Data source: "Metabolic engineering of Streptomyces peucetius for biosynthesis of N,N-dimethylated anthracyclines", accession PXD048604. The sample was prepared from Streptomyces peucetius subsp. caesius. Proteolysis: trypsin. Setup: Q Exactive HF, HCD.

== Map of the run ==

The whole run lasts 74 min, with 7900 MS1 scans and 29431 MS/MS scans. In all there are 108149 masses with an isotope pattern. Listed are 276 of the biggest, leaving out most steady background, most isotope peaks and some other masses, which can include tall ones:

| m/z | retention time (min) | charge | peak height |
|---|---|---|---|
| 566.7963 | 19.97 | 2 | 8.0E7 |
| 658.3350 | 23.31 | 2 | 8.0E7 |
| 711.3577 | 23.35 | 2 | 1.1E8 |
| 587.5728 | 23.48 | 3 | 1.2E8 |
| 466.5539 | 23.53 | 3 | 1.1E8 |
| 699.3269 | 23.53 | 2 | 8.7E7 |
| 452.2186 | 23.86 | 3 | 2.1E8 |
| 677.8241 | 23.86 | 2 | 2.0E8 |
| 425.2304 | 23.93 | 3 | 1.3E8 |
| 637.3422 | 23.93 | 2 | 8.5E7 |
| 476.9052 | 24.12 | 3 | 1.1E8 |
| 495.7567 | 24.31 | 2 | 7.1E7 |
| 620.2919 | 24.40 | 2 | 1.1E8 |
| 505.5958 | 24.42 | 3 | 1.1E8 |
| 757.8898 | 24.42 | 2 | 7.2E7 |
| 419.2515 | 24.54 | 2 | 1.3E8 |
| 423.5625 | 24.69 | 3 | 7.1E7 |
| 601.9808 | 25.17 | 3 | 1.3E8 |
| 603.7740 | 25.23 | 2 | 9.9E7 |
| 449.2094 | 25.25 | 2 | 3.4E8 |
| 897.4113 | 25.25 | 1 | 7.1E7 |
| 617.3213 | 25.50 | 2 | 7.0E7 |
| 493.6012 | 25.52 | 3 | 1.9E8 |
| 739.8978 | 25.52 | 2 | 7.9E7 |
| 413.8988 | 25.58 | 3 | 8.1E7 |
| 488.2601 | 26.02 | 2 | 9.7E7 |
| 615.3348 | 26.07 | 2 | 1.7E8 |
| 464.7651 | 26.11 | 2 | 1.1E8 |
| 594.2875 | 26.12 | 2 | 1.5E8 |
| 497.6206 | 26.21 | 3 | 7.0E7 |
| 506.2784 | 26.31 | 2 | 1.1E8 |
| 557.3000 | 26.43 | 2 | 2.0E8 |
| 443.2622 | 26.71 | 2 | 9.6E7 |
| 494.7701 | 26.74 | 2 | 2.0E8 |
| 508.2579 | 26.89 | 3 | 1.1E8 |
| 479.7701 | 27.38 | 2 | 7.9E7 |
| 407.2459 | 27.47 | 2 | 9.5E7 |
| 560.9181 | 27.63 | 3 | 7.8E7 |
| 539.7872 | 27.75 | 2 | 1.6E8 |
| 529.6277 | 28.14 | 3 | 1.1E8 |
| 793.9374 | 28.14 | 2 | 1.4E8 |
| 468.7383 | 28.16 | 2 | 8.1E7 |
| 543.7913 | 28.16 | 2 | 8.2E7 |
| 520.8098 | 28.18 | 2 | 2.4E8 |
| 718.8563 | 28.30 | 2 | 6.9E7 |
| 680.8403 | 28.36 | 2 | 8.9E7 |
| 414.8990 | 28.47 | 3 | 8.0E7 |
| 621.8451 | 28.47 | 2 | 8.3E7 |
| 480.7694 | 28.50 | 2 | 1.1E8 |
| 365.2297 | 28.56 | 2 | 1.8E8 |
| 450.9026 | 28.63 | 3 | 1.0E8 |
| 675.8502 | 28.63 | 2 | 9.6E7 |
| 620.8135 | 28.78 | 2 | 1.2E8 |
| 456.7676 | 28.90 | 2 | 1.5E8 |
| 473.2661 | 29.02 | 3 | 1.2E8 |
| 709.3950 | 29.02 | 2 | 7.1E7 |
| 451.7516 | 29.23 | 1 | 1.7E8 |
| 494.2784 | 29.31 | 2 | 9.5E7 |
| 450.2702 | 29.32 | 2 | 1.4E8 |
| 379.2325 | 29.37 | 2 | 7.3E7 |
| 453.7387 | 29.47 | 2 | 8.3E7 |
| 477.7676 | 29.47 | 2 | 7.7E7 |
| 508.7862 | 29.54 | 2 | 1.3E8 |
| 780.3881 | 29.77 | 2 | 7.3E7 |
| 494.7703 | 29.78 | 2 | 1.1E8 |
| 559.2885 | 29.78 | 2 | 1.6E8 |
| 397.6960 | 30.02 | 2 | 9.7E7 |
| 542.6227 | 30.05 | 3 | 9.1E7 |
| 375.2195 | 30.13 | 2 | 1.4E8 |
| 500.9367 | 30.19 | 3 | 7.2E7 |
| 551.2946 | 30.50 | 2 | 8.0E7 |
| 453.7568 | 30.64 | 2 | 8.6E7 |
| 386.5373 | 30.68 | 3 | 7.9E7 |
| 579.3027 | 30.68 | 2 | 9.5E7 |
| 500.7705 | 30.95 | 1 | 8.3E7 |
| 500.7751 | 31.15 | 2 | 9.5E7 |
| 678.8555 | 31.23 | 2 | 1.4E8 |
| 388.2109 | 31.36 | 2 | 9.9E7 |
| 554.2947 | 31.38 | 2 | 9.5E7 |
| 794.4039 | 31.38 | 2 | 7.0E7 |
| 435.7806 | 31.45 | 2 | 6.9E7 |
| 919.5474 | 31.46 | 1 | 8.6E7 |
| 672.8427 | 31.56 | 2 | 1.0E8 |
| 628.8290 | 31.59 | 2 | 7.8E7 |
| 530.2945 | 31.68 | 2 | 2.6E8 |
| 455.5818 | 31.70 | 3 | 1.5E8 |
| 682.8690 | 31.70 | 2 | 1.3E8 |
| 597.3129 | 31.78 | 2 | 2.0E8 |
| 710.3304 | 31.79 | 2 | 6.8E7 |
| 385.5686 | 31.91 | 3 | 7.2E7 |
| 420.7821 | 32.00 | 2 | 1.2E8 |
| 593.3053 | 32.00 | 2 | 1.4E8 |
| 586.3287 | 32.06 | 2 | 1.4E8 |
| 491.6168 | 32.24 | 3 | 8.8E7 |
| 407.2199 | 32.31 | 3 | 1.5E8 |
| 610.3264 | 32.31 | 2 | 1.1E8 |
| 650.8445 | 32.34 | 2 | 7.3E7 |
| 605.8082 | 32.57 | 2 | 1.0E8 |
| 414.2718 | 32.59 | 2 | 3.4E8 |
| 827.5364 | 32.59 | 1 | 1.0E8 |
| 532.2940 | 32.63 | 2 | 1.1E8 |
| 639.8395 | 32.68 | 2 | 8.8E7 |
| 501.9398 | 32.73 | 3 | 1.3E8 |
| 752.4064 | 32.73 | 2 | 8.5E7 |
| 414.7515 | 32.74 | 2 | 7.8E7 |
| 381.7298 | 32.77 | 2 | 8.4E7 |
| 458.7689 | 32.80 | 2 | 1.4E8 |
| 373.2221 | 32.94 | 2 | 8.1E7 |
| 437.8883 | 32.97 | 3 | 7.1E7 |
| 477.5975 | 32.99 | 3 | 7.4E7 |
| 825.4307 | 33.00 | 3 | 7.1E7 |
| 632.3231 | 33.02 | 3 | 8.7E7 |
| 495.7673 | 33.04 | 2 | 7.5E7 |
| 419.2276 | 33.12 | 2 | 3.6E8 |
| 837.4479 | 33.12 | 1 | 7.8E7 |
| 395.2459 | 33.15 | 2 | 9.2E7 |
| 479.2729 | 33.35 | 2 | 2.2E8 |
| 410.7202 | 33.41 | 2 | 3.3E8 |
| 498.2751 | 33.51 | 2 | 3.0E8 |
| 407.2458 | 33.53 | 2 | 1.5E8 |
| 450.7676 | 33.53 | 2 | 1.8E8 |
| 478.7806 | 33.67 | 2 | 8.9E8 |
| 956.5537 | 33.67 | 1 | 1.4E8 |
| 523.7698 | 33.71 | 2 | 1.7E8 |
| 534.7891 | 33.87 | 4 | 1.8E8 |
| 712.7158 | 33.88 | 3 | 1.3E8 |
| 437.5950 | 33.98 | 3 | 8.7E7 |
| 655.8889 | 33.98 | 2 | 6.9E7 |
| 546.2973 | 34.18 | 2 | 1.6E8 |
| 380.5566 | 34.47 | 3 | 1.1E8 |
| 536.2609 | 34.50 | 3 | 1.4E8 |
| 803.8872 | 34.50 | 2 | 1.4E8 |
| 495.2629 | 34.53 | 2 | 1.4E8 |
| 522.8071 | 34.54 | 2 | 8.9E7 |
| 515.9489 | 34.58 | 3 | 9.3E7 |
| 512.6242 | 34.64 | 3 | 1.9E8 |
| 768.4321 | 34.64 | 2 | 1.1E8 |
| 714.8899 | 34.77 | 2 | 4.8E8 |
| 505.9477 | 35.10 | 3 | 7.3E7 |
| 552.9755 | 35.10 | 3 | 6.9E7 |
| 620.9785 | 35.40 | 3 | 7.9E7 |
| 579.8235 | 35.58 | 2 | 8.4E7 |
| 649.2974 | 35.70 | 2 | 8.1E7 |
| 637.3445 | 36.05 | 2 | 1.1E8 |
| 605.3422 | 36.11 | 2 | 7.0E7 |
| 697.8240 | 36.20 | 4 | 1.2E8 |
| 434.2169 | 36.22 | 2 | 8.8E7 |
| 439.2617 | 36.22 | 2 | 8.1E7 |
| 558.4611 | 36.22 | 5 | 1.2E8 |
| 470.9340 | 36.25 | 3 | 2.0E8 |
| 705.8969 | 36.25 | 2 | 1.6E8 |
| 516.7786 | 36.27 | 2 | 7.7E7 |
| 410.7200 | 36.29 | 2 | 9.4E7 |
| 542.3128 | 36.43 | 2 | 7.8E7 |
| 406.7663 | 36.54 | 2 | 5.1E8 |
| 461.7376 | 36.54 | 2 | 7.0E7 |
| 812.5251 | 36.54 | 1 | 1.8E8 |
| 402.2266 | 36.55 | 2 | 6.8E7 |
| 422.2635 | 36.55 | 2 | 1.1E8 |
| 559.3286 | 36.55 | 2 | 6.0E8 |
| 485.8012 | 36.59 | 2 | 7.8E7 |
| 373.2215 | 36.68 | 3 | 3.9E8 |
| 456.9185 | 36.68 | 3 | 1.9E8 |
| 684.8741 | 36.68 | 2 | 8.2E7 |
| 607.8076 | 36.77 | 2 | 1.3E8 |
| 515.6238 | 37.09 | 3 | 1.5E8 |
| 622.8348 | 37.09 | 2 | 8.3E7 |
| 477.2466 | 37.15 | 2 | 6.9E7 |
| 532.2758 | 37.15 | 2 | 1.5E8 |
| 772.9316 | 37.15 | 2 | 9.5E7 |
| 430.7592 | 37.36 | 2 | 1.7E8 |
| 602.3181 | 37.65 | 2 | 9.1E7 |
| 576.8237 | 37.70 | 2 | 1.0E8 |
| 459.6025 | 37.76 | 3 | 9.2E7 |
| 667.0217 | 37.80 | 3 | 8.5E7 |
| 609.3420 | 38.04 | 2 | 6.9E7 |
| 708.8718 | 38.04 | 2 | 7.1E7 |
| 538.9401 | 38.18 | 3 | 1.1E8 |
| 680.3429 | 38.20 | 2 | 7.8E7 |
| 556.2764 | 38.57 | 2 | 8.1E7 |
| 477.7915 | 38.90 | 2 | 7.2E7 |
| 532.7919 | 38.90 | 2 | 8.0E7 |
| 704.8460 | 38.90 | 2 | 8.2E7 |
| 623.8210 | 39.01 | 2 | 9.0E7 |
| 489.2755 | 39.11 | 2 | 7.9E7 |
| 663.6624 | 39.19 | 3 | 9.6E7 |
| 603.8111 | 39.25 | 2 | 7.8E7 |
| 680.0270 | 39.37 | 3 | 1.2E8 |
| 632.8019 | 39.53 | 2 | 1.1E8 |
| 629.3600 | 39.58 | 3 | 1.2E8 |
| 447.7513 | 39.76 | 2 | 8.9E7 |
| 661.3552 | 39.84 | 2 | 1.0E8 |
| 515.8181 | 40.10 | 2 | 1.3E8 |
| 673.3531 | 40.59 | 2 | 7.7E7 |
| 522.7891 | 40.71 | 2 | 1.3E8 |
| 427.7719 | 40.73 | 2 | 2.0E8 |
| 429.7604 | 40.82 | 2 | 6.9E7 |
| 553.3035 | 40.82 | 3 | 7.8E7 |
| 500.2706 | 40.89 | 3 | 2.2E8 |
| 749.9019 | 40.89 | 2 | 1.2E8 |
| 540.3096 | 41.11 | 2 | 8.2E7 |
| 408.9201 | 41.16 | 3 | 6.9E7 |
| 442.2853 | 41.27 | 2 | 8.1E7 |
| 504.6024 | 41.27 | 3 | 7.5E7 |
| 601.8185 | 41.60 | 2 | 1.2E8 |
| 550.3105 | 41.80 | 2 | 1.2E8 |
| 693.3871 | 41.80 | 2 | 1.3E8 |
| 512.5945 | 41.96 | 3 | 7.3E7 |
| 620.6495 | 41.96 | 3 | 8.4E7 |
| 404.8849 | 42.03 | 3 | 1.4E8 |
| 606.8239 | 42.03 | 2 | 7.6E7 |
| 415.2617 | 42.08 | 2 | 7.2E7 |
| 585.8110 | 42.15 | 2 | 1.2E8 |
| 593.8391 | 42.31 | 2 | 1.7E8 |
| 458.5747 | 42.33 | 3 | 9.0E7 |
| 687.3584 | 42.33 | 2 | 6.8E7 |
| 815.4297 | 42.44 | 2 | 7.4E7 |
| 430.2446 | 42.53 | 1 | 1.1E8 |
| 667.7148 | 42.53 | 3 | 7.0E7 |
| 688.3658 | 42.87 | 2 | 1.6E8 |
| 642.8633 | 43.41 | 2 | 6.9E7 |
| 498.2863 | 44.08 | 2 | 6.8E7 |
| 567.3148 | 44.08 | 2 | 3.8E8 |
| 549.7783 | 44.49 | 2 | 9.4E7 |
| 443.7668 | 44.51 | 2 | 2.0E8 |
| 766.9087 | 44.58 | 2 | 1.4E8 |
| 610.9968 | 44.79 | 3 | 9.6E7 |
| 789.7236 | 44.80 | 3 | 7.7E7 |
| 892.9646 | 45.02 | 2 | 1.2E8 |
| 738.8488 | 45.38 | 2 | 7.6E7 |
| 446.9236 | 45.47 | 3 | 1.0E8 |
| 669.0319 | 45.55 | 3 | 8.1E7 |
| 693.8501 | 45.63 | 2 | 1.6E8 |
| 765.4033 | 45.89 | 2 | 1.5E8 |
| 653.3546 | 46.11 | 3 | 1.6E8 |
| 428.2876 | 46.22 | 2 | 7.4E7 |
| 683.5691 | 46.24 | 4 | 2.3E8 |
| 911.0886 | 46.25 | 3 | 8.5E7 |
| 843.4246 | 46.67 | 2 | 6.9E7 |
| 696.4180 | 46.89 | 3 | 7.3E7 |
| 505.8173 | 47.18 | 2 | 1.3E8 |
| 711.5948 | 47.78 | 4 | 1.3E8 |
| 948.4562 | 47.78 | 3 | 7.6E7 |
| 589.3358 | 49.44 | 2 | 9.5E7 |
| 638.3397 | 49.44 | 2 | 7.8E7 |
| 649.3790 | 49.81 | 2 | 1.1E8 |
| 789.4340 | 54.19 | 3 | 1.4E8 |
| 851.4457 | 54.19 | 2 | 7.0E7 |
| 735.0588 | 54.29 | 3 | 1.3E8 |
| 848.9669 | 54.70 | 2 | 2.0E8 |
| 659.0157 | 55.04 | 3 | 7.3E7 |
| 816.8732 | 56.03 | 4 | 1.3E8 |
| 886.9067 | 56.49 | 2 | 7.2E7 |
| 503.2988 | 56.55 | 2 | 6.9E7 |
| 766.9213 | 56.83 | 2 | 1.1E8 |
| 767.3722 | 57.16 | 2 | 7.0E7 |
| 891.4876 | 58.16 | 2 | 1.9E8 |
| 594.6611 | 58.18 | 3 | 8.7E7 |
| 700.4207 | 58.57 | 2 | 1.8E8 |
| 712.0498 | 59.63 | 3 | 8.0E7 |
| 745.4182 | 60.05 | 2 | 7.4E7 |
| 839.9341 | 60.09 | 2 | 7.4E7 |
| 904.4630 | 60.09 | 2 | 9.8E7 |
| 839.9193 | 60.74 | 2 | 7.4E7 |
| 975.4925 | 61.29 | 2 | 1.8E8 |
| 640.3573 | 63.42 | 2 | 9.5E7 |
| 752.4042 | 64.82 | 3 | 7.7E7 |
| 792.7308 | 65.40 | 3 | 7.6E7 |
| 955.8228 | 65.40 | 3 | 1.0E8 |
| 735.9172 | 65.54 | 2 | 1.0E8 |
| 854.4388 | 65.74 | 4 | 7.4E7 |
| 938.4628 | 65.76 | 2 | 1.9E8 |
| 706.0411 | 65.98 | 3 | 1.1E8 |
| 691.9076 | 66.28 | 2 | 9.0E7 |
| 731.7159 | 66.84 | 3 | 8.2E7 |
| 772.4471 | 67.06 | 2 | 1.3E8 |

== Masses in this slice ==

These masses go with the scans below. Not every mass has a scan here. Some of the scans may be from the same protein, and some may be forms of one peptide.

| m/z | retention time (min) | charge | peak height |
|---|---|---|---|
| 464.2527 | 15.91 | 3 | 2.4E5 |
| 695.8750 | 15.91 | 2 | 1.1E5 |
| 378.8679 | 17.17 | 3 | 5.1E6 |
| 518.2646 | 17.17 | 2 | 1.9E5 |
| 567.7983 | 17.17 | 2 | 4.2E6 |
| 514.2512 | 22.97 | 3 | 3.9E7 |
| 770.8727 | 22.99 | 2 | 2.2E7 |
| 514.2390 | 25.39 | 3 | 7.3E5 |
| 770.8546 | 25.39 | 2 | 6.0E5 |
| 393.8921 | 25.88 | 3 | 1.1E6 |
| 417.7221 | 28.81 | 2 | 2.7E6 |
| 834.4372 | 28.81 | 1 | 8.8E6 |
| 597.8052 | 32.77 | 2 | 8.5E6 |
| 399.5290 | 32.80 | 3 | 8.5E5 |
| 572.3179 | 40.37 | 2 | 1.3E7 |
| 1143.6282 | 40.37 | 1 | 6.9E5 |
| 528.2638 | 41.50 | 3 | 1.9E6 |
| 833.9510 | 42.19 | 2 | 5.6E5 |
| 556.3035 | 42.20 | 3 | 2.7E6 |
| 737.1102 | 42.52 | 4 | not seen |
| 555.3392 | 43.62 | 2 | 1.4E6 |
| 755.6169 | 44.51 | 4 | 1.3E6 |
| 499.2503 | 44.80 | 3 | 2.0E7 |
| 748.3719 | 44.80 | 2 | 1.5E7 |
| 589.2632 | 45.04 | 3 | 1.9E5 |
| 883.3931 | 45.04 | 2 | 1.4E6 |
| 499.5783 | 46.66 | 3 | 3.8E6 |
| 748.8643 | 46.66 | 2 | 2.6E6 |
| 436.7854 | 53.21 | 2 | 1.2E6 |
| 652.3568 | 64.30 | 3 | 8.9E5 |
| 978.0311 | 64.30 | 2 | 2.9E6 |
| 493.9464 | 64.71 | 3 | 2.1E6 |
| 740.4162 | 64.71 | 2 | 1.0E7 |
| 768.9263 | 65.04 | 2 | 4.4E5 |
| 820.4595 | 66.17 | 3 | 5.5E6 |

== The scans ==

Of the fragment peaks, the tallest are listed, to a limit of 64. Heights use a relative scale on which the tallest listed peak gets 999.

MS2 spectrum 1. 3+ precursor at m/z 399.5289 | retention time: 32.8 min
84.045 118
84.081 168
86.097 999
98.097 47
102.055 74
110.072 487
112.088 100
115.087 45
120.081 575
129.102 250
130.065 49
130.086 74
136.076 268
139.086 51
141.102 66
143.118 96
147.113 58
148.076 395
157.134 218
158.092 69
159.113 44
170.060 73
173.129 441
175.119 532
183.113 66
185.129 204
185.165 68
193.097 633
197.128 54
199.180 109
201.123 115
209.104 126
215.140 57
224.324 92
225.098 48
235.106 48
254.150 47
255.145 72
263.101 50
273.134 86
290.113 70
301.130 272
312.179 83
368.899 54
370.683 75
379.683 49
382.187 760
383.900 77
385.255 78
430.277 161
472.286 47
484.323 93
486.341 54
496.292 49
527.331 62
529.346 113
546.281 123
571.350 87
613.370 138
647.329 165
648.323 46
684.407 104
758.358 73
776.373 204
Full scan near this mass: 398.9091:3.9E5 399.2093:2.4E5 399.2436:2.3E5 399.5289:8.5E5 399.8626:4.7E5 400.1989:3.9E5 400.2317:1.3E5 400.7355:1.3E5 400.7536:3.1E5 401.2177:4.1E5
Annotation: no ion series assigned
Candidates: unidentified

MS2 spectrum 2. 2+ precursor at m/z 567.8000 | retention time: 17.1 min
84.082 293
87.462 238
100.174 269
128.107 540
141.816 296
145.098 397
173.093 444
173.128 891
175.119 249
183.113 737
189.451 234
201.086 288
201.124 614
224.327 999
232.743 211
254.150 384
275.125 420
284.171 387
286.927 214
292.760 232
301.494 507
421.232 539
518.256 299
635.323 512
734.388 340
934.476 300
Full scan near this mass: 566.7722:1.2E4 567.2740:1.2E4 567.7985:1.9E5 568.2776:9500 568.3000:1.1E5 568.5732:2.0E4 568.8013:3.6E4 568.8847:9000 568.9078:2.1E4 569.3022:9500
Annotation: y2 +HK 284.171; y3 +H 421.232; y5 +VD 635.323; y6 +V 734.388; y8 +AE 934.476; y9++ +T 518.256; b2 +VT 201.124; b2-H2O 183.113; b3-H2O 254.150; a2 173.128; int. TA-CO 145.098; int. TA 173.093; int. AE 201.086; int. HH 275.125; Imm-K-NH3 84.082
Candidates:
* VTAEVVDHHK: 0.99
From: Large ribosomal subunit protein bL21 (rplU, A0ABY6I552)

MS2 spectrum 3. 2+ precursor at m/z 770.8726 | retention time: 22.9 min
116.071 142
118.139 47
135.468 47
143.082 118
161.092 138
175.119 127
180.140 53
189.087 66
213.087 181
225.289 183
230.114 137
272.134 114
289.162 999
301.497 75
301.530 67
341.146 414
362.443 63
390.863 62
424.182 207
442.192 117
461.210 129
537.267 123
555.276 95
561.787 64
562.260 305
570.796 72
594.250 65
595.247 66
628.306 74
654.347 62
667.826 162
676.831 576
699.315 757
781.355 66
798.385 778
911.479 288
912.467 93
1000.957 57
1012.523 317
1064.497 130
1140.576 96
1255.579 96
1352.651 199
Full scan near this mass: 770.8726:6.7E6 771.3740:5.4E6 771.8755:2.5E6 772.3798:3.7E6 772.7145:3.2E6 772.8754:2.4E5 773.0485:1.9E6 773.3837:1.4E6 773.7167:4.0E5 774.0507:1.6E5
Annotation: y1 +R 175.119; y2 +N 289.162; y4 +GD 461.210; y5 +T 562.260; y6 +H 699.315; y7 +V 798.385; y8 +I 911.479; y9 +T 1012.523; y10 +Q 1140.576; y10++ 570.796; y11++ +D 628.306; y12 +P 1352.651; y12++ 676.831; b2 +ST 189.087; y2-NH3 272.134; y7-NH3 781.355; y10-H2O++ 561.787; y12-H2O++ 667.826; a2 161.092; int. PD 213.087; int. QT 230.114; int. PDQ 341.146; int. TPDQ 442.192; int. PDQTI 555.276; int. PDQTIV 654.347
Candidates:
* STPDQTIVHTGDNR: 0.99
From: TerD family protein (OGH68_16525, A0ABY6IAE5)

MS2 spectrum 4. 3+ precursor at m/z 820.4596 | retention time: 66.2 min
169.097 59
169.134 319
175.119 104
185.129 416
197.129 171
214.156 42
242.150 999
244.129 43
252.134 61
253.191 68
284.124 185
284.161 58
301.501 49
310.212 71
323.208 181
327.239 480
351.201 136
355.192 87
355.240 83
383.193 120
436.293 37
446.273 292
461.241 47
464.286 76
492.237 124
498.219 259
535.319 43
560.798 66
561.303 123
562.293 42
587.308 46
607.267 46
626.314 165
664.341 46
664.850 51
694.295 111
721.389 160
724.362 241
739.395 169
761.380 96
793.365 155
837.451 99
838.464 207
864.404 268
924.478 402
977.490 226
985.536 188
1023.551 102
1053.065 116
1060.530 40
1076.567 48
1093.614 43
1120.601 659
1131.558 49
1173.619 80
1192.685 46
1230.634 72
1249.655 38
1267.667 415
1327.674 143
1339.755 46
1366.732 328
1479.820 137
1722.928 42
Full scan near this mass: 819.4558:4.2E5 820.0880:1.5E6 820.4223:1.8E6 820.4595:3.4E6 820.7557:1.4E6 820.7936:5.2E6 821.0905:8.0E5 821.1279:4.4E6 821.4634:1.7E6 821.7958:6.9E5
Annotation: y1 +R 175.119; y4 +AVT 446.273; y5 +D 561.303; y6 +Y 724.362; y7 +I 837.451; y8 +S 924.478; y9 +V 1023.551; y10 +P 1120.601; y10++ 560.798; y11 +F 1267.667; y12 +V 1366.732; y13 +I 1479.820; y15 +DK 1722.928; y19++ 1053.065; y22++ +AGL 1173.619; b2 +LA 185.129; b3 +G 242.150; b4 +L 355.240; b11 1093.614; b12 +V 1192.685; b13 +F 1339.755; y11-H2O 1249.655; a3 214.156; a4 327.239; int. PA 169.097; int. PV-CO 169.134; int. PV 197.129; int. DK 244.129; int. PAD 284.124; int. PVS 284.161; int. PADV 383.193; int. PADVD 498.219; int. PADVDK 626.314
Candidates:
* LAGLPADVDKIVFPVSIYDAVTR: 0.99
From: TerD family protein (OGH68_16525, A0ABY6IAE5)

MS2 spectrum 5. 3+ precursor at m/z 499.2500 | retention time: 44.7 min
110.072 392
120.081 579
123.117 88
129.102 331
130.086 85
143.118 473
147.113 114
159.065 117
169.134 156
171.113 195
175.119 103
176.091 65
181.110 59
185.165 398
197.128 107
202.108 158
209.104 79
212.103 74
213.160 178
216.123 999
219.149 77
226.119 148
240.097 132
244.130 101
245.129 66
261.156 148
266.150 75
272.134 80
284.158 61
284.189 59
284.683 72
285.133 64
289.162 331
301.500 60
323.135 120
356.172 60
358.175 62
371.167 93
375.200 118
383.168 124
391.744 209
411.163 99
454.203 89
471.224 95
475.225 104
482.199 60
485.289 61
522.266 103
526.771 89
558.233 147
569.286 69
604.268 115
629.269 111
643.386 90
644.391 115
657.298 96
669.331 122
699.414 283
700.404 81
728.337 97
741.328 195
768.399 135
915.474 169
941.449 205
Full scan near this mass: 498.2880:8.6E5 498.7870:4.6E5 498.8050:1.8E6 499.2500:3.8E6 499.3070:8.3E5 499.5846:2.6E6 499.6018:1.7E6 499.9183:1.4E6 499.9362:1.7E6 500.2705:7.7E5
Annotation: y1 +K 147.113; y2 +N 261.156; y3 +N 375.200; y4 +F 522.266; y5 +F 669.331; y6 +V 768.399; y7 +F 915.474; y8++ +H 526.771; b2 +VA 171.113; b7 728.337; y1-H2O 129.102; y1-NH3 130.086; y2-NH3 244.130; y3-NH3 358.175; a2 143.118; int. AHF 356.172; int. SDAH 411.163; Imm-H 110.072; Imm-F 120.081
Candidates:
* VASDAHFVFFNNK: 0.99
From: TerD family protein (OGH68_16525, A0ABY6IAE5)

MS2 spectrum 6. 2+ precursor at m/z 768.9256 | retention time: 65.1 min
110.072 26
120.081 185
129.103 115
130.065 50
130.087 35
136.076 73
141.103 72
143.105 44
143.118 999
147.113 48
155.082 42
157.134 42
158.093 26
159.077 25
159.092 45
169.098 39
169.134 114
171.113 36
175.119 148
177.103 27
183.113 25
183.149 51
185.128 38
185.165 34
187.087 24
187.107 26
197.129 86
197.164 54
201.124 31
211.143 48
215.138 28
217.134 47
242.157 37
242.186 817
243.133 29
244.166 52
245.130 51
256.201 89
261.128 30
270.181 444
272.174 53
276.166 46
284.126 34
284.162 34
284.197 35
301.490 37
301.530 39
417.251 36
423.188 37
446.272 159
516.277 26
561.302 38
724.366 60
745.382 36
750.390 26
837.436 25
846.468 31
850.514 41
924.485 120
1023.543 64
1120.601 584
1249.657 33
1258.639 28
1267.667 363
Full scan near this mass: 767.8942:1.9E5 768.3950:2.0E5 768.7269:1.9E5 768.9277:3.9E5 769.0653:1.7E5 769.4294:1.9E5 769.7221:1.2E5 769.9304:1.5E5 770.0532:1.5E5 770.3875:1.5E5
Against scan 4, this peptide measures about 922.52 Da lighter. The peaks in common include that scan's y4, y5, y6, y7, y8, y9, y10 and y11.
Annotation: y1 +R 175.119; y2 +T 276.166; y4 +AV 446.272; y5 +D 561.302; y6 +Y 724.366; y7 +I 837.436; y8 +S 924.485; y9 +V 1023.543; y10 +P 1120.601; y11 +F 1267.667; b1 +[Carbamidomethyl]-I 171.113; b2 +V 270.181; b3 +F 417.251; y1-NH3 158.093; y11-H2O 1249.657; a1 143.118; a2 242.186; int. VS-H2O 169.098; int. PV-CO 169.134; int. SI-H2O 183.113; int. VS 187.107; int. PV 197.129; int. SI 201.124; int. FP-CO 217.134; int. FP 245.130; int. PVS 284.162; Imm-F 120.081; Imm-Y 136.076
Candidates:
* [Carbamidomethyl]-IVFPVSIYDAVTR: 0.80
* anything else: 0.20
From: TerD family protein (OGH68_16525, A0ABY6IAE5), if the peptide is right

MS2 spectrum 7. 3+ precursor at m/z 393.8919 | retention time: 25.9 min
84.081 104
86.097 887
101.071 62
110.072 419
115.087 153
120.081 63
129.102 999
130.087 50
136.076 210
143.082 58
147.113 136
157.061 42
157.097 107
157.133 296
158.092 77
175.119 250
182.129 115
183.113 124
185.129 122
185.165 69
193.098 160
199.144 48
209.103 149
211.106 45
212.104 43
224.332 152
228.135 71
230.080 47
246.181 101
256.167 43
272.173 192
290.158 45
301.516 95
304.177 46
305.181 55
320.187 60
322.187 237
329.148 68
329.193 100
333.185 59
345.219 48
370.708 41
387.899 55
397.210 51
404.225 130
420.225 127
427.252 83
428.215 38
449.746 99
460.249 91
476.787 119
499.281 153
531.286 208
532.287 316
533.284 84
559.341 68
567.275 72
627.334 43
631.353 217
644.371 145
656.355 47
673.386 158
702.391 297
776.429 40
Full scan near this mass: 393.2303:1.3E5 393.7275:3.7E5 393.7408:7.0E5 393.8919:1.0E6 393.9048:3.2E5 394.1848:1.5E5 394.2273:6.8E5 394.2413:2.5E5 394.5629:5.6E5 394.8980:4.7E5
Annotation: y1 +R 175.119; y3 +SA 333.185; y4 +A 404.225; y6 +GA 532.287; y7 +V 631.353; y8 +A 702.391; y9++ +H 420.225; b2 +GV 157.097; b3 +A 228.135; y1-NH3 158.092; a2 129.102; int. AA-CO 115.087; int. AA 143.082; int. AL-CO 157.133; int. AL 185.129; int. HA 209.103; int. ALH 322.187; Imm-L/I 86.097; Imm-H 110.072
Candidates:
* GVALHAVGAASAR: 0.99

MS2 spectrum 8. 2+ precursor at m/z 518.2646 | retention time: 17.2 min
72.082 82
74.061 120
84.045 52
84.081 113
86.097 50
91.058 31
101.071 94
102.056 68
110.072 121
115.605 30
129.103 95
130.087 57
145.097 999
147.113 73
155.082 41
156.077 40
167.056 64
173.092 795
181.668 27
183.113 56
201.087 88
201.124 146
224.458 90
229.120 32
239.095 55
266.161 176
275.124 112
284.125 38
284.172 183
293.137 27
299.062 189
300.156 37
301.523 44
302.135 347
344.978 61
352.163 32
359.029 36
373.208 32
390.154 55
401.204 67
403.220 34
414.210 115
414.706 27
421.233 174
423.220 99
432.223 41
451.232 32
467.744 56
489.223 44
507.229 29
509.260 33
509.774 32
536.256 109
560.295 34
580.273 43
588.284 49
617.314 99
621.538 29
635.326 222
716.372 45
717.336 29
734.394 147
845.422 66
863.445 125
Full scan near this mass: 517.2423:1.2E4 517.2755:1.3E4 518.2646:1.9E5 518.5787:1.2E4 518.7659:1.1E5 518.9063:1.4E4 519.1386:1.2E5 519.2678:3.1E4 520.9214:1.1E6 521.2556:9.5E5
Relative to scan 2, the neutral mass is about 99.07 Da lighter. The two peak together, so the shorter may have broken off the longer in the ion source. Recurring here: that scan's y2, y3, y5 and y6.
Annotation: y1 +K 147.113; y2 +H 284.172; y3 +H 421.233; y4 +D 536.256; y5 +V 635.326; y6 +V 734.394; y7 +E 863.445; y7++ 432.223; y8++ +A 467.744; b2 +TA 173.092; b3 +E 302.135; b4 +V 401.204; y1-H2O 129.103; y1-NH3 130.087; y2-H2O 266.161; y3-H2O 403.220; y5-H2O 617.314; y7-H2O 845.422; y7-H2O++ 423.220; b2-H2O 155.082; b3-H2O 284.125; a1 74.061; a2 145.097; a4 373.208; precursor-H2O++ 509.260; int. AE 201.087; int. EV-CO 201.124; int. EV 229.120; int. HH 275.124; int. AEV 300.156; int. VDH 352.163; int. DHH 390.154; int. VVDH 451.232; int. VDHH 489.223; Imm-V 72.082; Imm-E-H2O 84.045; Imm-K-NH3 84.081; Imm-E 102.056; Imm-H 110.072
Candidates:
* TAEVVDHHK: 0.99
From: Large ribosomal subunit protein bL21 (rplU, A0ABY6I552)

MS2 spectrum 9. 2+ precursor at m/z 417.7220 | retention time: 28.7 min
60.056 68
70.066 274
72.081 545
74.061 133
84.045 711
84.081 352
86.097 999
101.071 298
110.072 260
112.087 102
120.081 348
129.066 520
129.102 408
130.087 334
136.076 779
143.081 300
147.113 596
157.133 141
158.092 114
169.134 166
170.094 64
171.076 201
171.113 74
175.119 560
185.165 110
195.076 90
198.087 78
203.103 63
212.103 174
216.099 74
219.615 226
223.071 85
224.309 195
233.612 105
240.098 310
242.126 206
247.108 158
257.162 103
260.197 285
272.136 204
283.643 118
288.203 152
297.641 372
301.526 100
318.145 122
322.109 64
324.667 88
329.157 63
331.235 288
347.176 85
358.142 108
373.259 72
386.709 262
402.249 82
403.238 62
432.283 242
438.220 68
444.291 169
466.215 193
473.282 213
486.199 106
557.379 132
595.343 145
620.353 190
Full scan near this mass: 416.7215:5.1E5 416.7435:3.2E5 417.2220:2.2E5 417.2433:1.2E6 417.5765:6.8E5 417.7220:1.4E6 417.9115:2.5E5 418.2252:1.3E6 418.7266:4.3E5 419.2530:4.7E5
Annotation: y1 +K 147.113; y2 +I 260.197; y3 +A 331.235; y4 +T 432.283; y5 +Y 595.343; b2 +[Gln->pyro-Glu]-QQ 240.098; y1-H2O 129.102; y1-NH3 130.087; b2-NH3 223.071; b4-H2O 486.199; a1 84.045; a2 212.103; Imm-T 74.061; Imm-K-NH3 84.081; Imm-L/I 86.097; Imm-Q 101.071; Imm-Y 136.076
Candidates:
* [Gln->pyro-Glu]-QQYTAIK: 0.99
From: Large ribosomal subunit protein bL21 (rplU, A0ABY6I552)

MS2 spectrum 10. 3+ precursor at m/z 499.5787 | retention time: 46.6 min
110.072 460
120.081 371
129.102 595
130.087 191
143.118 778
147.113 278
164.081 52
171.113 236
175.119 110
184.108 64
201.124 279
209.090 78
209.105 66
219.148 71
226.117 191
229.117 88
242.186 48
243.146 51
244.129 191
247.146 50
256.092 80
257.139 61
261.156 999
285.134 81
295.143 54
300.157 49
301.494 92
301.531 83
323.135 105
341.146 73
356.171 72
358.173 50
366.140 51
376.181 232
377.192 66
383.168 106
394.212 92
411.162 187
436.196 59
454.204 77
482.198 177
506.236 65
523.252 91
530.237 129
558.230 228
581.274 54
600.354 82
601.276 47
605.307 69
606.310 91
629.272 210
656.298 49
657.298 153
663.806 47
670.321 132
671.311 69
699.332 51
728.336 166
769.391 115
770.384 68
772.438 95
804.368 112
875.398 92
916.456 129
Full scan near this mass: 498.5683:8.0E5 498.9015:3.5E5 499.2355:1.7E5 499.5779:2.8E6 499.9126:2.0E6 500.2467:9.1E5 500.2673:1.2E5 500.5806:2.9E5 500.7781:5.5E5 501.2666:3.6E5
Relative to scan 5, this peptide measures about 0.99 Da heavier. Shared peaks include that scan's b2, b7, y1 and y2. Moved by the same mass: scan 5's y3 to 376.181, y4 to 523.252, y5 to 670.321, y6 to 769.391, y7 to 916.456.
Annotation: y1 +K 147.113; y2 +N 261.156; y3 +N[Deamidated] 376.181; y4 +F 523.252; y5 +F 670.321; y6 +V 769.391; y7 +F 916.456; y11++ 663.806; y12++ +A 699.332; b2 +VA 171.113; b6 581.274; b7 +F 728.336; y1-H2O 129.102; y1-NH3 130.087; y2-H2O 243.146; y2-NH3 244.129; y3-H2O 358.173; a2 143.118; int. AH 209.105; int. FV-CO 219.148; int. FV 247.146; int. HF-CO 257.139; int. HF 285.134; int. FF 295.143; int. AHF 356.171; int. FVF 394.212; int. SDAH 411.162; Imm-H 110.072; Imm-F 120.081
Candidates:
* VASDAHFVFFN[Deamidated]NK: 0.99
From: TerD family protein (OGH68_16525, A0ABY6IAE5)

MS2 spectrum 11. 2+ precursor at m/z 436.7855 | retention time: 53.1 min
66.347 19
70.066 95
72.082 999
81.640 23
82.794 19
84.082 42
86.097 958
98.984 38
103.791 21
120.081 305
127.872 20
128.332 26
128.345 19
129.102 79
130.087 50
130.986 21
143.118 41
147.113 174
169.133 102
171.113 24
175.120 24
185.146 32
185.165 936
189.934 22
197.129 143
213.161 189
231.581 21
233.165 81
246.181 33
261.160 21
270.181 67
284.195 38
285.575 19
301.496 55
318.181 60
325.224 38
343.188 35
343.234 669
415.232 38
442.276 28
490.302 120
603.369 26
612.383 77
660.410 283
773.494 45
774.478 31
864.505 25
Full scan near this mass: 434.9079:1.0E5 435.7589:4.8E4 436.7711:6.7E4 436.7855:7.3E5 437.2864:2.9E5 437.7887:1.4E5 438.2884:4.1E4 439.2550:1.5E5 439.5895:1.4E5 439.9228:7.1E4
Annotation: y1 +K 147.113; y2 +V 246.181; y3 +P 343.234; y4 +F 490.302; y6 +GL 660.410; y7 +L 773.494; b2 +VL 213.161; b3 +G 270.181; y1-H2O 129.102; y1-NH3 130.087; y3-H2O 325.224; a2 185.165; int. LG-CO 143.118; int. PV-CO 169.133; int. LG 171.113; int. PV 197.129; int. LF-CO 233.165; int. LF 261.160; int. LGL 284.195; int. GLF 318.181; int. GLFP 415.232; Imm-P 70.066; Imm-V 72.082; Imm-K-NH3 84.082; Imm-L/I 86.097; Imm-F 120.081
Candidates:
* VLGLFPVK: 0.99

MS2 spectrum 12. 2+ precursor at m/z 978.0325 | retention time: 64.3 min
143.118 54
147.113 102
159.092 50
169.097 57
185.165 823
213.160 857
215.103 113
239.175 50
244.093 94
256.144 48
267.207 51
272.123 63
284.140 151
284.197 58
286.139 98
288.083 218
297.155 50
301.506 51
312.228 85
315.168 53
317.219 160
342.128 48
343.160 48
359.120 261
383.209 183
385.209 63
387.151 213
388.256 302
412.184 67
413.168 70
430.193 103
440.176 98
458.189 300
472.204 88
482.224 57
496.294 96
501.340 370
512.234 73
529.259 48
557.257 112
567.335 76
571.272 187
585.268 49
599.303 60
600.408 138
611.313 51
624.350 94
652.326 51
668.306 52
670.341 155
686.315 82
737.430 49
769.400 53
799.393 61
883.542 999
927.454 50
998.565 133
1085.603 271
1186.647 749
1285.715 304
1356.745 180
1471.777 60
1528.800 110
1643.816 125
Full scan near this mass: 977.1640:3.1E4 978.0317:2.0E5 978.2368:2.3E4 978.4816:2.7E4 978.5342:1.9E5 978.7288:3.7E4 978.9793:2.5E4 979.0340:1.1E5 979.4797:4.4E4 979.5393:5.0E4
Annotation: y1 +K 147.113; y3 +GI 317.219; y4 +A 388.256; y5 +L 501.340; y6 +V 600.408; y8 +PW 883.542; y9 +D 998.565; y10 +S 1085.603; y11 +T 1186.647; y12 +V 1285.715; y13 +A 1356.745; y14 +D 1471.777; y15 +G 1528.800; y16 +D 1643.816; b2 +LV 213.160; b3 +V 312.228; b6 +DGD 599.303; b7 +A 670.341; b7-H2O 652.326; a2 185.165; int. VD 215.103; int. GDA 244.093; int. PW-CO 256.144; int. VDG 272.123; int. PW 284.140; int. VLA 284.197; int. DAV 286.139; int. DGD 288.083; int. GDAV 343.160; int. DGDA 359.120; int. PWV 383.209; int. VDGD 387.151; int. PWVL 496.294; int. PWVLAG 624.350; Imm-W 159.092
Candidates:
* LVVDGDAVTSDPWVLAGIK: 0.99
From: Large ribosomal subunit protein bL21 (rplU, A0ABY6I552)

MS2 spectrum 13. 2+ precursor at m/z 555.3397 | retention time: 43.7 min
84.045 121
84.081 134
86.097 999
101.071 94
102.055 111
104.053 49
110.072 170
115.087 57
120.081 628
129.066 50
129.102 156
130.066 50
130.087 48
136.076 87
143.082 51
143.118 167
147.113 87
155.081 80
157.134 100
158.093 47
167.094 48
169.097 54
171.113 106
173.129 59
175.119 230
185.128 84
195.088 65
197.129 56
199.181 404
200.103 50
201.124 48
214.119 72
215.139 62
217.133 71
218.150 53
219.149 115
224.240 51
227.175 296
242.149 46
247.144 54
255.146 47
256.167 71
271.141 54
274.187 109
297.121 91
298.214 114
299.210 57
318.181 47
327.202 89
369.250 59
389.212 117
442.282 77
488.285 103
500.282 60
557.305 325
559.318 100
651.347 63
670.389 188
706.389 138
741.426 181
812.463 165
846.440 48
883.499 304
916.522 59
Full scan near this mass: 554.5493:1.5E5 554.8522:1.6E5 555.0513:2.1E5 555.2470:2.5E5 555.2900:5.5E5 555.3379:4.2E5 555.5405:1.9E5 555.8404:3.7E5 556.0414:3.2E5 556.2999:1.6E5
Annotation: y1 +R 175.119; y2 +V 274.187; y4 +PE 500.282; y5 +G 557.305; y6 +L 670.389; y7 +A 741.426; y8 +A 812.463; y9 +A 883.499; b2 +LL 227.175; b3 +A 298.214; b4 +A 369.250; y1-NH3 158.093; a2 199.181; int. AA-CO 115.087; int. AA 143.082; int. LG-CO 143.118; int. GP 155.081; int. LA-CO 157.134; int. LG 171.113; int. LA 185.128; int. AAA 214.119; int. ALG 242.149; int. LAA 256.167; int. LAAA 327.202; Imm-E-H2O 84.045; Imm-L/I 86.097; Imm-E 102.055
Candidates:
* LLAAALGPEVR: 0.99

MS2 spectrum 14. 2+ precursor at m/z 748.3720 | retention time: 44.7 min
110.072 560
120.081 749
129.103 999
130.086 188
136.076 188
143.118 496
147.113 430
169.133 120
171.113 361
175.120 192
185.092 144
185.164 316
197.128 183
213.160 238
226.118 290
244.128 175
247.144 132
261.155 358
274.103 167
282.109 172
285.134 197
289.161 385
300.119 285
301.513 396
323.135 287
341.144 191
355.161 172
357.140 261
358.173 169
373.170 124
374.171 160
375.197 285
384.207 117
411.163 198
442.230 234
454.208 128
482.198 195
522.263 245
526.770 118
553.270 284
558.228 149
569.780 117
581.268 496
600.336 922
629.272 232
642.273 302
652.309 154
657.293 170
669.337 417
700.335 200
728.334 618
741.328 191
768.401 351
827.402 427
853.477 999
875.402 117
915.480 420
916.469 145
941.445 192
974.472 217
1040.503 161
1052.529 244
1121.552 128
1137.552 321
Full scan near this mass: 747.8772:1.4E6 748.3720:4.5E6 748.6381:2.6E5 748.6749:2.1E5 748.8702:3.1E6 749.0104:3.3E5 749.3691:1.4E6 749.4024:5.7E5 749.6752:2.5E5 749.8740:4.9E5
The same neutral mass as scan 5, at another charge and at about the same time. The peaks in common include that scan's y1, y2, y3, y4, y5, y6, y7 and y8++.
Annotation: y1 +K 147.113; y2 +N 261.155; y3 +N 375.197; y4 +F 522.263; y5 +F 669.337; y6 +V 768.401; y7 +F 915.480; y8 +H 1052.529; y8++ 526.770; b2 +VA 171.113; b4 +SD 373.170; b6 +AH 581.268; b7 +F 728.334; b8 +V 827.402; b9 +F 974.472; b10 +F 1121.552; y1-H2O 129.103; y1-NH3 130.086; y2-NH3 244.128; y3-NH3 358.173; y5-NH3 652.309; b4-H2O 355.161; a2 143.118; a6 553.270; int. FV 247.144; int. ASD 274.103; int. HF 285.134; int. SDAH 411.163; Imm-H 110.072; Imm-F 120.081
Candidates:
* VASDAHFVFFNNK: 0.99
From: TerD family protein (OGH68_16525, A0ABY6IAE5)

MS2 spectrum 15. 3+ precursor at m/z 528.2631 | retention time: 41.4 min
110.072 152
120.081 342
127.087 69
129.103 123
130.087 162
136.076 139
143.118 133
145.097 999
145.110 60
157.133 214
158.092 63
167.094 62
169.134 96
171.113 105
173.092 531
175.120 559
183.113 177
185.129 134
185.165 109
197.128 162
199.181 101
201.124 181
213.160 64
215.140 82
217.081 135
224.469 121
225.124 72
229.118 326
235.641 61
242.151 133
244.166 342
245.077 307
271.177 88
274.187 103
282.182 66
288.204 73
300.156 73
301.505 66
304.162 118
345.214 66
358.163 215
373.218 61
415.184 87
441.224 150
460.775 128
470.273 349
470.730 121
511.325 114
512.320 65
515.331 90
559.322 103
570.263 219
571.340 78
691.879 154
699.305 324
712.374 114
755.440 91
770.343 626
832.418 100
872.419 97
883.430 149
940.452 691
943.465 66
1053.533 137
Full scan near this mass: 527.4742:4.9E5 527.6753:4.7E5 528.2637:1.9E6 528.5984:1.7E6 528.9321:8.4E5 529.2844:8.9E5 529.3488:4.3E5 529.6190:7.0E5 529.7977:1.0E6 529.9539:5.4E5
Annotation: y1 +R 175.120; y2 +E 304.162; y3 +H 441.224; y4 +E 570.263; y5 +E 699.305; y6 +A 770.343; y7 +L 883.430; y8 +G 940.452; y8++ 470.730; y9 +L 1053.533; b2 +TA 173.092; y1-NH3 158.092; a2 145.097; int. LG-CO 143.118; int. AL-CO 157.133; int. LG 171.113; int. AL 185.129; int. LD-CO 201.124; int. DE-CO 217.081; int. LD 229.118; int. GLA 242.151; int. DE 245.077; int. ALD 300.156; int. LDE 358.163; int. DELG 415.184; Imm-H 110.072
Candidates:
* TALDELGLAEEHER: 0.99
From: Globin (OGH68_12180, A0ABY6I860)

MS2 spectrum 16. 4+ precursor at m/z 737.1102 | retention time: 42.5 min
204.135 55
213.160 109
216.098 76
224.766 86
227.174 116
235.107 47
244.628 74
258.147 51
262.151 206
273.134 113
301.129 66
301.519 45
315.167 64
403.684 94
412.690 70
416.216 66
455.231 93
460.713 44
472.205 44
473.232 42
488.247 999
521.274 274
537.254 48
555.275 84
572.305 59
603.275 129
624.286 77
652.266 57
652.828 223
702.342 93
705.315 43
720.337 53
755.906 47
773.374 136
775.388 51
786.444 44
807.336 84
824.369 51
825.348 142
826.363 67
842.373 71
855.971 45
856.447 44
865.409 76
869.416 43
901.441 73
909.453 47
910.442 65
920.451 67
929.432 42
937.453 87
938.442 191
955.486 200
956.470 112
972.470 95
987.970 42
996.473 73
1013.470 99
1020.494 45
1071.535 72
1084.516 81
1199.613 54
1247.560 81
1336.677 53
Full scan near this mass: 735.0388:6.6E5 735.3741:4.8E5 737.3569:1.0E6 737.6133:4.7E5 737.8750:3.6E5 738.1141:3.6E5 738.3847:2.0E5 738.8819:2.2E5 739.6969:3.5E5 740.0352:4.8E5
Annotation: y2 +SR 262.151; y4 +PE 488.247; y4++ 244.628; y5 +D 603.275; y6 +V 702.342; y7 +A 773.374; y8 +Q 901.441; y9 +A 972.470; y10 +V 1071.535; y11 +Q 1199.613; y12 +H 1336.677; y14++ +NV 775.388; b8 842.373; b5-NH3 624.286; b8-H2O 824.369; b8-NH3 825.348; b8-H2O++ 412.690; b9-H2O 937.453; b9-NH3 938.442; b16-NH3++ 865.409; b17-NH3++ 929.432; int. SGL 258.147; int. GSGL 315.167
Candidates:
* QFIDHGSGLPTQDNVHQVAQAVDPESR: 0.90
From: SAM-dependent methyltransferase (OGH68_01875, A0ABY6I050)

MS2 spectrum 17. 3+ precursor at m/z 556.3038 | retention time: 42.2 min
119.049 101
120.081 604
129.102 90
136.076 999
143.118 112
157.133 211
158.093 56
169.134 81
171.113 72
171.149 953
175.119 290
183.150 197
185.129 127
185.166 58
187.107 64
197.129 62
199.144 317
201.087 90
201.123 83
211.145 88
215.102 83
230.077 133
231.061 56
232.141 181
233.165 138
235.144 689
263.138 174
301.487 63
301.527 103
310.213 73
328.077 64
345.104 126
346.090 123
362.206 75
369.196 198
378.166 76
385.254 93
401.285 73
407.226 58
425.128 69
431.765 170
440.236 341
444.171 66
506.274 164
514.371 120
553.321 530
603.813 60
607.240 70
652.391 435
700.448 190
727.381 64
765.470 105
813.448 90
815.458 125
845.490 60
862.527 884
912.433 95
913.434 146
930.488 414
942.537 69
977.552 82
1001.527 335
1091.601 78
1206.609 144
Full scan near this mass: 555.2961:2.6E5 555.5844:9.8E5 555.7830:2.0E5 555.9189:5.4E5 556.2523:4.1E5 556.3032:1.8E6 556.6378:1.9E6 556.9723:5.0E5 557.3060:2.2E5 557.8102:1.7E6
Annotation: y1 +R 175.119; y2 +G 232.141; y3 +H 369.196; y4 +A 440.236; y5 +L 553.321; y6 +V 652.391; y7 +I 765.470; y8 +P 862.527; y8++ 431.765; y9 +D 977.552; y10 +N 1091.601; y11 +D 1206.609; y11++ 603.813; b2 +VV 199.144; b3 +Y 362.206; y1-NH3 158.093; y8-NH3 845.490; a2 171.149; int. LA-CO 157.133; int. PI-CO 183.150; int. LA 185.129; int. VD-CO 187.107; int. PI 211.145; int. VD 215.102; int. DN 230.077; int. VY-CO 235.144; int. VY 263.138; int. PIV 310.213; int. DND 345.104; int. YVD 378.166; int. VDND 444.171; Imm-Y 136.076
Candidates:
* VVYVDNDPIVLAHGR: 0.99
From: SAM-dependent methyltransferase (OGH68_01875, A0ABY6I050)

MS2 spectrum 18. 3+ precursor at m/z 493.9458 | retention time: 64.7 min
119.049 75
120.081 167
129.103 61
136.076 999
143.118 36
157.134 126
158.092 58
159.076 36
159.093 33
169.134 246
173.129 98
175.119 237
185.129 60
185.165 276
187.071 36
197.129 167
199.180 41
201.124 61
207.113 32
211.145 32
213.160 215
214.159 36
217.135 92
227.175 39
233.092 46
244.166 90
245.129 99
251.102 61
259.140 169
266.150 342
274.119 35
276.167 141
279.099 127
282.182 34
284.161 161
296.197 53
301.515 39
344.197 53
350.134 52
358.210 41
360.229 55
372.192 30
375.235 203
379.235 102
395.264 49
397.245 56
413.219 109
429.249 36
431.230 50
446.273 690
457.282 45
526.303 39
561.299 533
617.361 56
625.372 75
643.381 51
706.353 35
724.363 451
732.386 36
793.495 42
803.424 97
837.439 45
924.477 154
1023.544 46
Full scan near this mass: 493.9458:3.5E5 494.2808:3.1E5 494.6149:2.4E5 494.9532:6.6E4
Relative to scan 4, this peptide measures about 979.54 Da lighter. Shared peaks include that scan's y1, y4, y5, y6, y8 and y9.
Annotation: y1 +R 175.119; y2 +T 276.167; y3 +V 375.235; y4 +A 446.273; y5 +D 561.299; y6 +Y 724.363; y8 +SI 924.477; y9 +V 1023.544; b2 +IV 213.160; b3 +F 360.229; b4 +P 457.282; b6 +VS 643.381; y1-NH3 158.092; y2-NH3 259.140; y3-NH3 358.210; y4-NH3 429.249; y6-H2O 706.353; b6-H2O 625.372; a2 185.165; int. DA-CO 159.076; int. PV-CO 169.134; int. SI-CO 173.129; int. DA 187.071; int. PV 197.129; int. SI 201.124; int. FP-CO 217.135; int. FP 245.129; int. YD-CO 251.102; int. PVS-H2O 266.150; int. YD 279.099; int. PVS 284.161; int. VFP 344.197; int. YDA 350.134; int. PVSI 397.245; int. FPVS 431.230; Imm-F 120.081; Imm-Y 136.076
Candidates:
* IVFPVSIYDAVTR: 0.99
From: TerD family protein (OGH68_16525, A0ABY6IAE5)

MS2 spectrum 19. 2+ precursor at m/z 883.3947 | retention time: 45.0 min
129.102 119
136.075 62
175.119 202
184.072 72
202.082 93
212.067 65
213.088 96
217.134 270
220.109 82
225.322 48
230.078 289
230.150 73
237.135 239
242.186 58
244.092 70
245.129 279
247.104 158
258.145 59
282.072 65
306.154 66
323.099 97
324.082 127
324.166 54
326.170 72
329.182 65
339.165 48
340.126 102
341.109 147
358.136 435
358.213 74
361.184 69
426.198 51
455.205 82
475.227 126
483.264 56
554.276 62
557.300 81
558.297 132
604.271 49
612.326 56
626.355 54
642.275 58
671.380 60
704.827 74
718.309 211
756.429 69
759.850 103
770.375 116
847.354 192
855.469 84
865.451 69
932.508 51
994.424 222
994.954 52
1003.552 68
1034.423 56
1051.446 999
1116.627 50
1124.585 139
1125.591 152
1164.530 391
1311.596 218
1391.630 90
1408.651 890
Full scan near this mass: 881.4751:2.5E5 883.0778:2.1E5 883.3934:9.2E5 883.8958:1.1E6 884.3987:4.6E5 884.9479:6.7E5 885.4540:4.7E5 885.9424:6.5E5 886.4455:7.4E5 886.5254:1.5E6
Annotation: y1 +R 175.119; y3 +GE 361.184; y4 +N 475.227; y5 +E 604.271; y6 +N 718.309; y7 +E 847.354; y8 +F 994.424; y9 +G 1051.446; y10 +L 1164.530; y11 +F 1311.596; y12 +P 1408.651; y12++ 704.827; b2 +ND 230.078; b3 +Q 358.136; y9-NH3 1034.423; y12-NH3 1391.630; y13-H2O++ 759.850; b2-H2O 212.067; b3-H2O 340.126; b3-NH3 341.109; a2 202.082; int. PF-CO 217.134; int. DQ 244.092; int. PF 245.129; int. PFL 358.213
Candidates:
* NDQPFLGFENENGER: 0.99

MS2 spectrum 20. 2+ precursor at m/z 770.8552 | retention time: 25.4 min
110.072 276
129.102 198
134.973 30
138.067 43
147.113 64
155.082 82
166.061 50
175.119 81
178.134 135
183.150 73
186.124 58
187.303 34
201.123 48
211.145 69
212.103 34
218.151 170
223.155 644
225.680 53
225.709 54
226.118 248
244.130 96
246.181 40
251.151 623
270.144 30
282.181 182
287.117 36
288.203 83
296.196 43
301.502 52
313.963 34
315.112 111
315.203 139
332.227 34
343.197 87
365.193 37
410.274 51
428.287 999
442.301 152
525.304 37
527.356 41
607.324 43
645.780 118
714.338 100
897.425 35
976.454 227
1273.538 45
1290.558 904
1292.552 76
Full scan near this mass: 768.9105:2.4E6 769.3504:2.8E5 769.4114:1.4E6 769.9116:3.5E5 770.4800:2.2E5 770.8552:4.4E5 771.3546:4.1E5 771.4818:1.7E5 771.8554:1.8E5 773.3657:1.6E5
Annotation: y1 +R 175.119; y2 +I 288.203; y8 976.454; y11 +PGC[Carbamidomethyl] 1290.558; y11++ 645.780; b2 +HL 251.151; y11-NH3 1273.538; a2 223.155; int. PG 155.082; int. LP-CO 183.150; int. LP 211.145; int. PGC[Carbamidomethyl] 315.112; Imm-H 110.072
Candidates:
* HLPGC[Carbamidomethyl]PSC[Carbamidomethyl]SQEIR: 0.90

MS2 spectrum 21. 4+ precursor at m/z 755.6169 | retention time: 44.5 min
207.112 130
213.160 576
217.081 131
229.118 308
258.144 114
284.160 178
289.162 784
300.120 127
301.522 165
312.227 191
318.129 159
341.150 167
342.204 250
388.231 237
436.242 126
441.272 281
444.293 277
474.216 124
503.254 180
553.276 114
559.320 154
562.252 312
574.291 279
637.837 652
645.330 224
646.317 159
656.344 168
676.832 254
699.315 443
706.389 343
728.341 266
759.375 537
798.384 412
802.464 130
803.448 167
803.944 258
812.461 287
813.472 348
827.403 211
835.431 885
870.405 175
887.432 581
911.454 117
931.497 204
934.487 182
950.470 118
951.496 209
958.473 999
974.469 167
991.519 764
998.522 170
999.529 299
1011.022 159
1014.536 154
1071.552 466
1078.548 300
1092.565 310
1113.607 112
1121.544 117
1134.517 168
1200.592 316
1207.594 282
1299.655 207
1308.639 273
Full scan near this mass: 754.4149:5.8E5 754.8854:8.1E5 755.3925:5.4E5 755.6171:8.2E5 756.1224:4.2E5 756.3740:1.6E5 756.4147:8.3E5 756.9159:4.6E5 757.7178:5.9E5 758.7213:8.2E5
Annotation: y2 +NR 289.162; y5 +TGD 562.252; y6 +H 699.315; y7 +V 798.384; y12++ 676.832; b3 +VAS 258.144; b7 728.341; b8 +V 827.403; b9 +F 974.469; b10 +F 1121.544
Candidates:
* VASDAHFVFFNN[Deamidated]KSTPDQTIVHTGDNR with an M+1 precursor: 0.50
* VASDAHFVFFN[Deamidated]NKSTPDQTIVHTGDNR with an M+1 precursor: 0.35
* anything else: 0.15
From: TerD family protein (OGH68_16525, A0ABY6IAE5)

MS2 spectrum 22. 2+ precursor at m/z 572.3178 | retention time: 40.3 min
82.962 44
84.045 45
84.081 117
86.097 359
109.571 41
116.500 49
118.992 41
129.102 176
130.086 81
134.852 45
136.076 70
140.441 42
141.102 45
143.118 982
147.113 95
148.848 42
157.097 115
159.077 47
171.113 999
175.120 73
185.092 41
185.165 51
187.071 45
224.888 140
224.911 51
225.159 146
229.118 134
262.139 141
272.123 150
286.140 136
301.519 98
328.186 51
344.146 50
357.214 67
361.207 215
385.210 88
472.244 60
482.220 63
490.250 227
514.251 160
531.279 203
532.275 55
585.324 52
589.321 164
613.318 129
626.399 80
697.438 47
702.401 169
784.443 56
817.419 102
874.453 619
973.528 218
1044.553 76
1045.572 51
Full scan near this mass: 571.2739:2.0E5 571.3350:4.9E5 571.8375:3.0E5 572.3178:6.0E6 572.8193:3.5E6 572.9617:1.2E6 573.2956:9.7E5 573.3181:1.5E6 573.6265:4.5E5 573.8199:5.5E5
Annotation: y1 +K 147.113; y2 +D 262.139; y3 +V 361.207; y4 +E 490.250; y5 +V 589.321; y6 +I 702.401; y7 +D 817.419; y8 +G 874.453; y9 +V 973.528; y10 +A 1044.553; b2 +VA 171.113; y1-H2O 129.102; y1-NH3 130.086; y4-H2O 472.244; a2 143.118; int. VG 157.097; int. DI 229.118; int. VGD 272.123; int. GDI 286.140; int. DIV 328.186; int. EVD 344.146; int. VGDI 385.210; Imm-E-H2O 84.045; Imm-K-NH3 84.081; Imm-L/I 86.097
Candidates:
* VAVGDIVEVDK: 0.99
From: Large ribosomal subunit protein bL21 (rplU, A0ABY6I552)

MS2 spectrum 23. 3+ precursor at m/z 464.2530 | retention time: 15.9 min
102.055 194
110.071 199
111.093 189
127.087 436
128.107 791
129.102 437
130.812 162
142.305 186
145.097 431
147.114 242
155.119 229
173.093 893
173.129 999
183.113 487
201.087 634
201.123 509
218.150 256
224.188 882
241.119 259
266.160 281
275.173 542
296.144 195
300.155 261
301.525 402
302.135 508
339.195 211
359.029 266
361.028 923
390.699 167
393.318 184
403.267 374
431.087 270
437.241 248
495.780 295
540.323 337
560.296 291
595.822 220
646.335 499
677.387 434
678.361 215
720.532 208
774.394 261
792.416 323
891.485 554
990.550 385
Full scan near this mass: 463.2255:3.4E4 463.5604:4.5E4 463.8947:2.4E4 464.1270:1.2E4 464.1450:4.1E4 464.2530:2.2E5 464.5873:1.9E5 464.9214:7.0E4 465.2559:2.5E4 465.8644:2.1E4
Compared with scan 2, the neutral mass is about 256.15 Da heavier. Shared peaks include scan 2's b2. Shifted by that mass, divided by the ion's charge: that scan's y2 to 540.323 (y5 here), y3 to 677.387 (y6 here), y5 to 891.485 (y8 here), y6 to 990.550 (y9 here), y9++ to 646.335 (y12++ here).
Annotation: y1 +K 147.114; y2 +A 218.150; y3 +G 275.173; y4 +K 403.267; y5 +H 540.323; y6 +H 677.387; y6++ 339.195; y7 +D 792.416; y8 +V 891.485; y9 +V 990.550; y9++ 495.780; y10++ +E 560.296; y11++ +A 595.822; y12++ +T 646.335; b2 +VT 201.123; y1-H2O 129.102; y7-H2O 774.394; y8-H2O++ 437.241; b2-H2O 183.113; a2 173.129; int. TA-CO 145.097; int. TA 173.093; int. AE 201.087; int. HK 266.160; int. AEV 300.155; int. TAE 302.135; Imm-E 102.055; Imm-H 110.071
Candidates:
* VTAEVVDHHKGAK: 0.99
From: Large ribosomal subunit protein bL21 (rplU, A0ABY6I552)

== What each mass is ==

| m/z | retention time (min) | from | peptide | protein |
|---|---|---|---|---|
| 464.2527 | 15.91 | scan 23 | VTAEVVDHHKGAK | rplU |
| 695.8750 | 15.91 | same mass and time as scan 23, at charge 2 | VTAEVVDHHKGAK | rplU |
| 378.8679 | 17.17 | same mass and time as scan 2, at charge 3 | VTAEVVDHHK | rplU |
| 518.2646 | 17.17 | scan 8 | TAEVVDHHK | rplU |
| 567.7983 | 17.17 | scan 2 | VTAEVVDHHK | rplU |
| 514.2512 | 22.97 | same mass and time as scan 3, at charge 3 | STPDQTIVHTGDNR | TerD family protein (A0ABY6IAE5) |
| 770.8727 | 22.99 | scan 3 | STPDQTIVHTGDNR | TerD family protein (A0ABY6IAE5) |
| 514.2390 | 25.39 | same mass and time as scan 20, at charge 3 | HLPGC[Carbamidomethyl]PSC[Carbamidomethyl]SQEIR | - |
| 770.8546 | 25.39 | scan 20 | HLPGC[Carbamidomethyl]PSC[Carbamidomethyl]SQEIR | - |
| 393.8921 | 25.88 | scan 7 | GVALHAVGAASAR | - |
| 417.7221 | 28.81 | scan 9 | [Gln->pyro-Glu]-QQYTAIK | rplU |
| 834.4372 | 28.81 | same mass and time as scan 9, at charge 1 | [Gln->pyro-Glu]-QQYTAIK | rplU |
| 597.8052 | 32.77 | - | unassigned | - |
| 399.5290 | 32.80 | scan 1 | unassigned | - |
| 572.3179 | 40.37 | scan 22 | VAVGDIVEVDK | rplU |
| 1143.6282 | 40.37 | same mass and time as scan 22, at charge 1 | VAVGDIVEVDK | rplU |
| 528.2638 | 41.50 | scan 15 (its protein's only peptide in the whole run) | TALDELGLAEEHER | Globin (A0ABY6I860) (rests on one peptide) |
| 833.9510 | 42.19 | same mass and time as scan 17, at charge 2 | VVYVDNDPIVLAHGR | SAM-dependent methyltransferase (A0ABY6I050) |
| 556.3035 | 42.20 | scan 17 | VVYVDNDPIVLAHGR | SAM-dependent methyltransferase (A0ABY6I050) |
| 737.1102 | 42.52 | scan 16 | QFIDHGSGLPTQDNVHQVAQAVDPESR | SAM-dependent methyltransferase (A0ABY6I050) |
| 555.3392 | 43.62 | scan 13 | LLAAALGPEVR | - |
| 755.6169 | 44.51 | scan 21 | VASDAHFVFFNN[Deamidated]KSTPDQTIVHTGDNR with an M+1 precursor (uncertain) | TerD family protein (A0ABY6IAE5) |
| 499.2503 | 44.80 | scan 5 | VASDAHFVFFNNK | TerD family protein (A0ABY6IAE5) |
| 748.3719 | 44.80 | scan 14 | VASDAHFVFFNNK | TerD family protein (A0ABY6IAE5) |
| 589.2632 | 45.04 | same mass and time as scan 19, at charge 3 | NDQPFLGFENENGER | - |
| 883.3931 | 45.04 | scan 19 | NDQPFLGFENENGER | - |
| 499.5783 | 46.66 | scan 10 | VASDAHFVFFN[Deamidated]NK | TerD family protein (A0ABY6IAE5) |
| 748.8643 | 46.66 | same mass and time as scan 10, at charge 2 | VASDAHFVFFN[Deamidated]NK | TerD family protein (A0ABY6IAE5) |
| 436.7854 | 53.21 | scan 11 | VLGLFPVK | - |
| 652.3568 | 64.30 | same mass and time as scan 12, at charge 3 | LVVDGDAVTSDPWVLAGIK | rplU |
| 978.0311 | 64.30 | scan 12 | LVVDGDAVTSDPWVLAGIK | rplU |
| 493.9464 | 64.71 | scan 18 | IVFPVSIYDAVTR | TerD family protein (A0ABY6IAE5) |
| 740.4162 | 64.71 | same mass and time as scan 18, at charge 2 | IVFPVSIYDAVTR | TerD family protein (A0ABY6IAE5) |
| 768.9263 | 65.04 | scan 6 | [Carbamidomethyl]-IVFPVSIYDAVTR (uncertain) | TerD family protein (A0ABY6IAE5), if the peptide is right |
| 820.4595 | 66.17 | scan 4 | LAGLPADVDKIVFPVSIYDAVTR | TerD family protein (A0ABY6IAE5) |

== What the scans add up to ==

- Scans 2, 8, 9, 12, 22 and 23: 6 peptides of Large ribosomal subunit protein bL21 (rplU, A0ABY6I552). These scans cover residues 14-24, 40-71 and 91-97 of its 106 residues.
- Scans 3, 4, 5, 10, 14, 18 and 21: 5 peptides of TerD family protein (OGH68_16525, A0ABY6IAE5). These scans cover residues 54-80 and 95-117 of its 191 residues. Scan 6 may belong here too.
- Scans 16 and 17: 2 peptides of SAM-dependent methyltransferase (OGH68_01875, A0ABY6I050). These scans cover residues 74-115 of its 269 residues.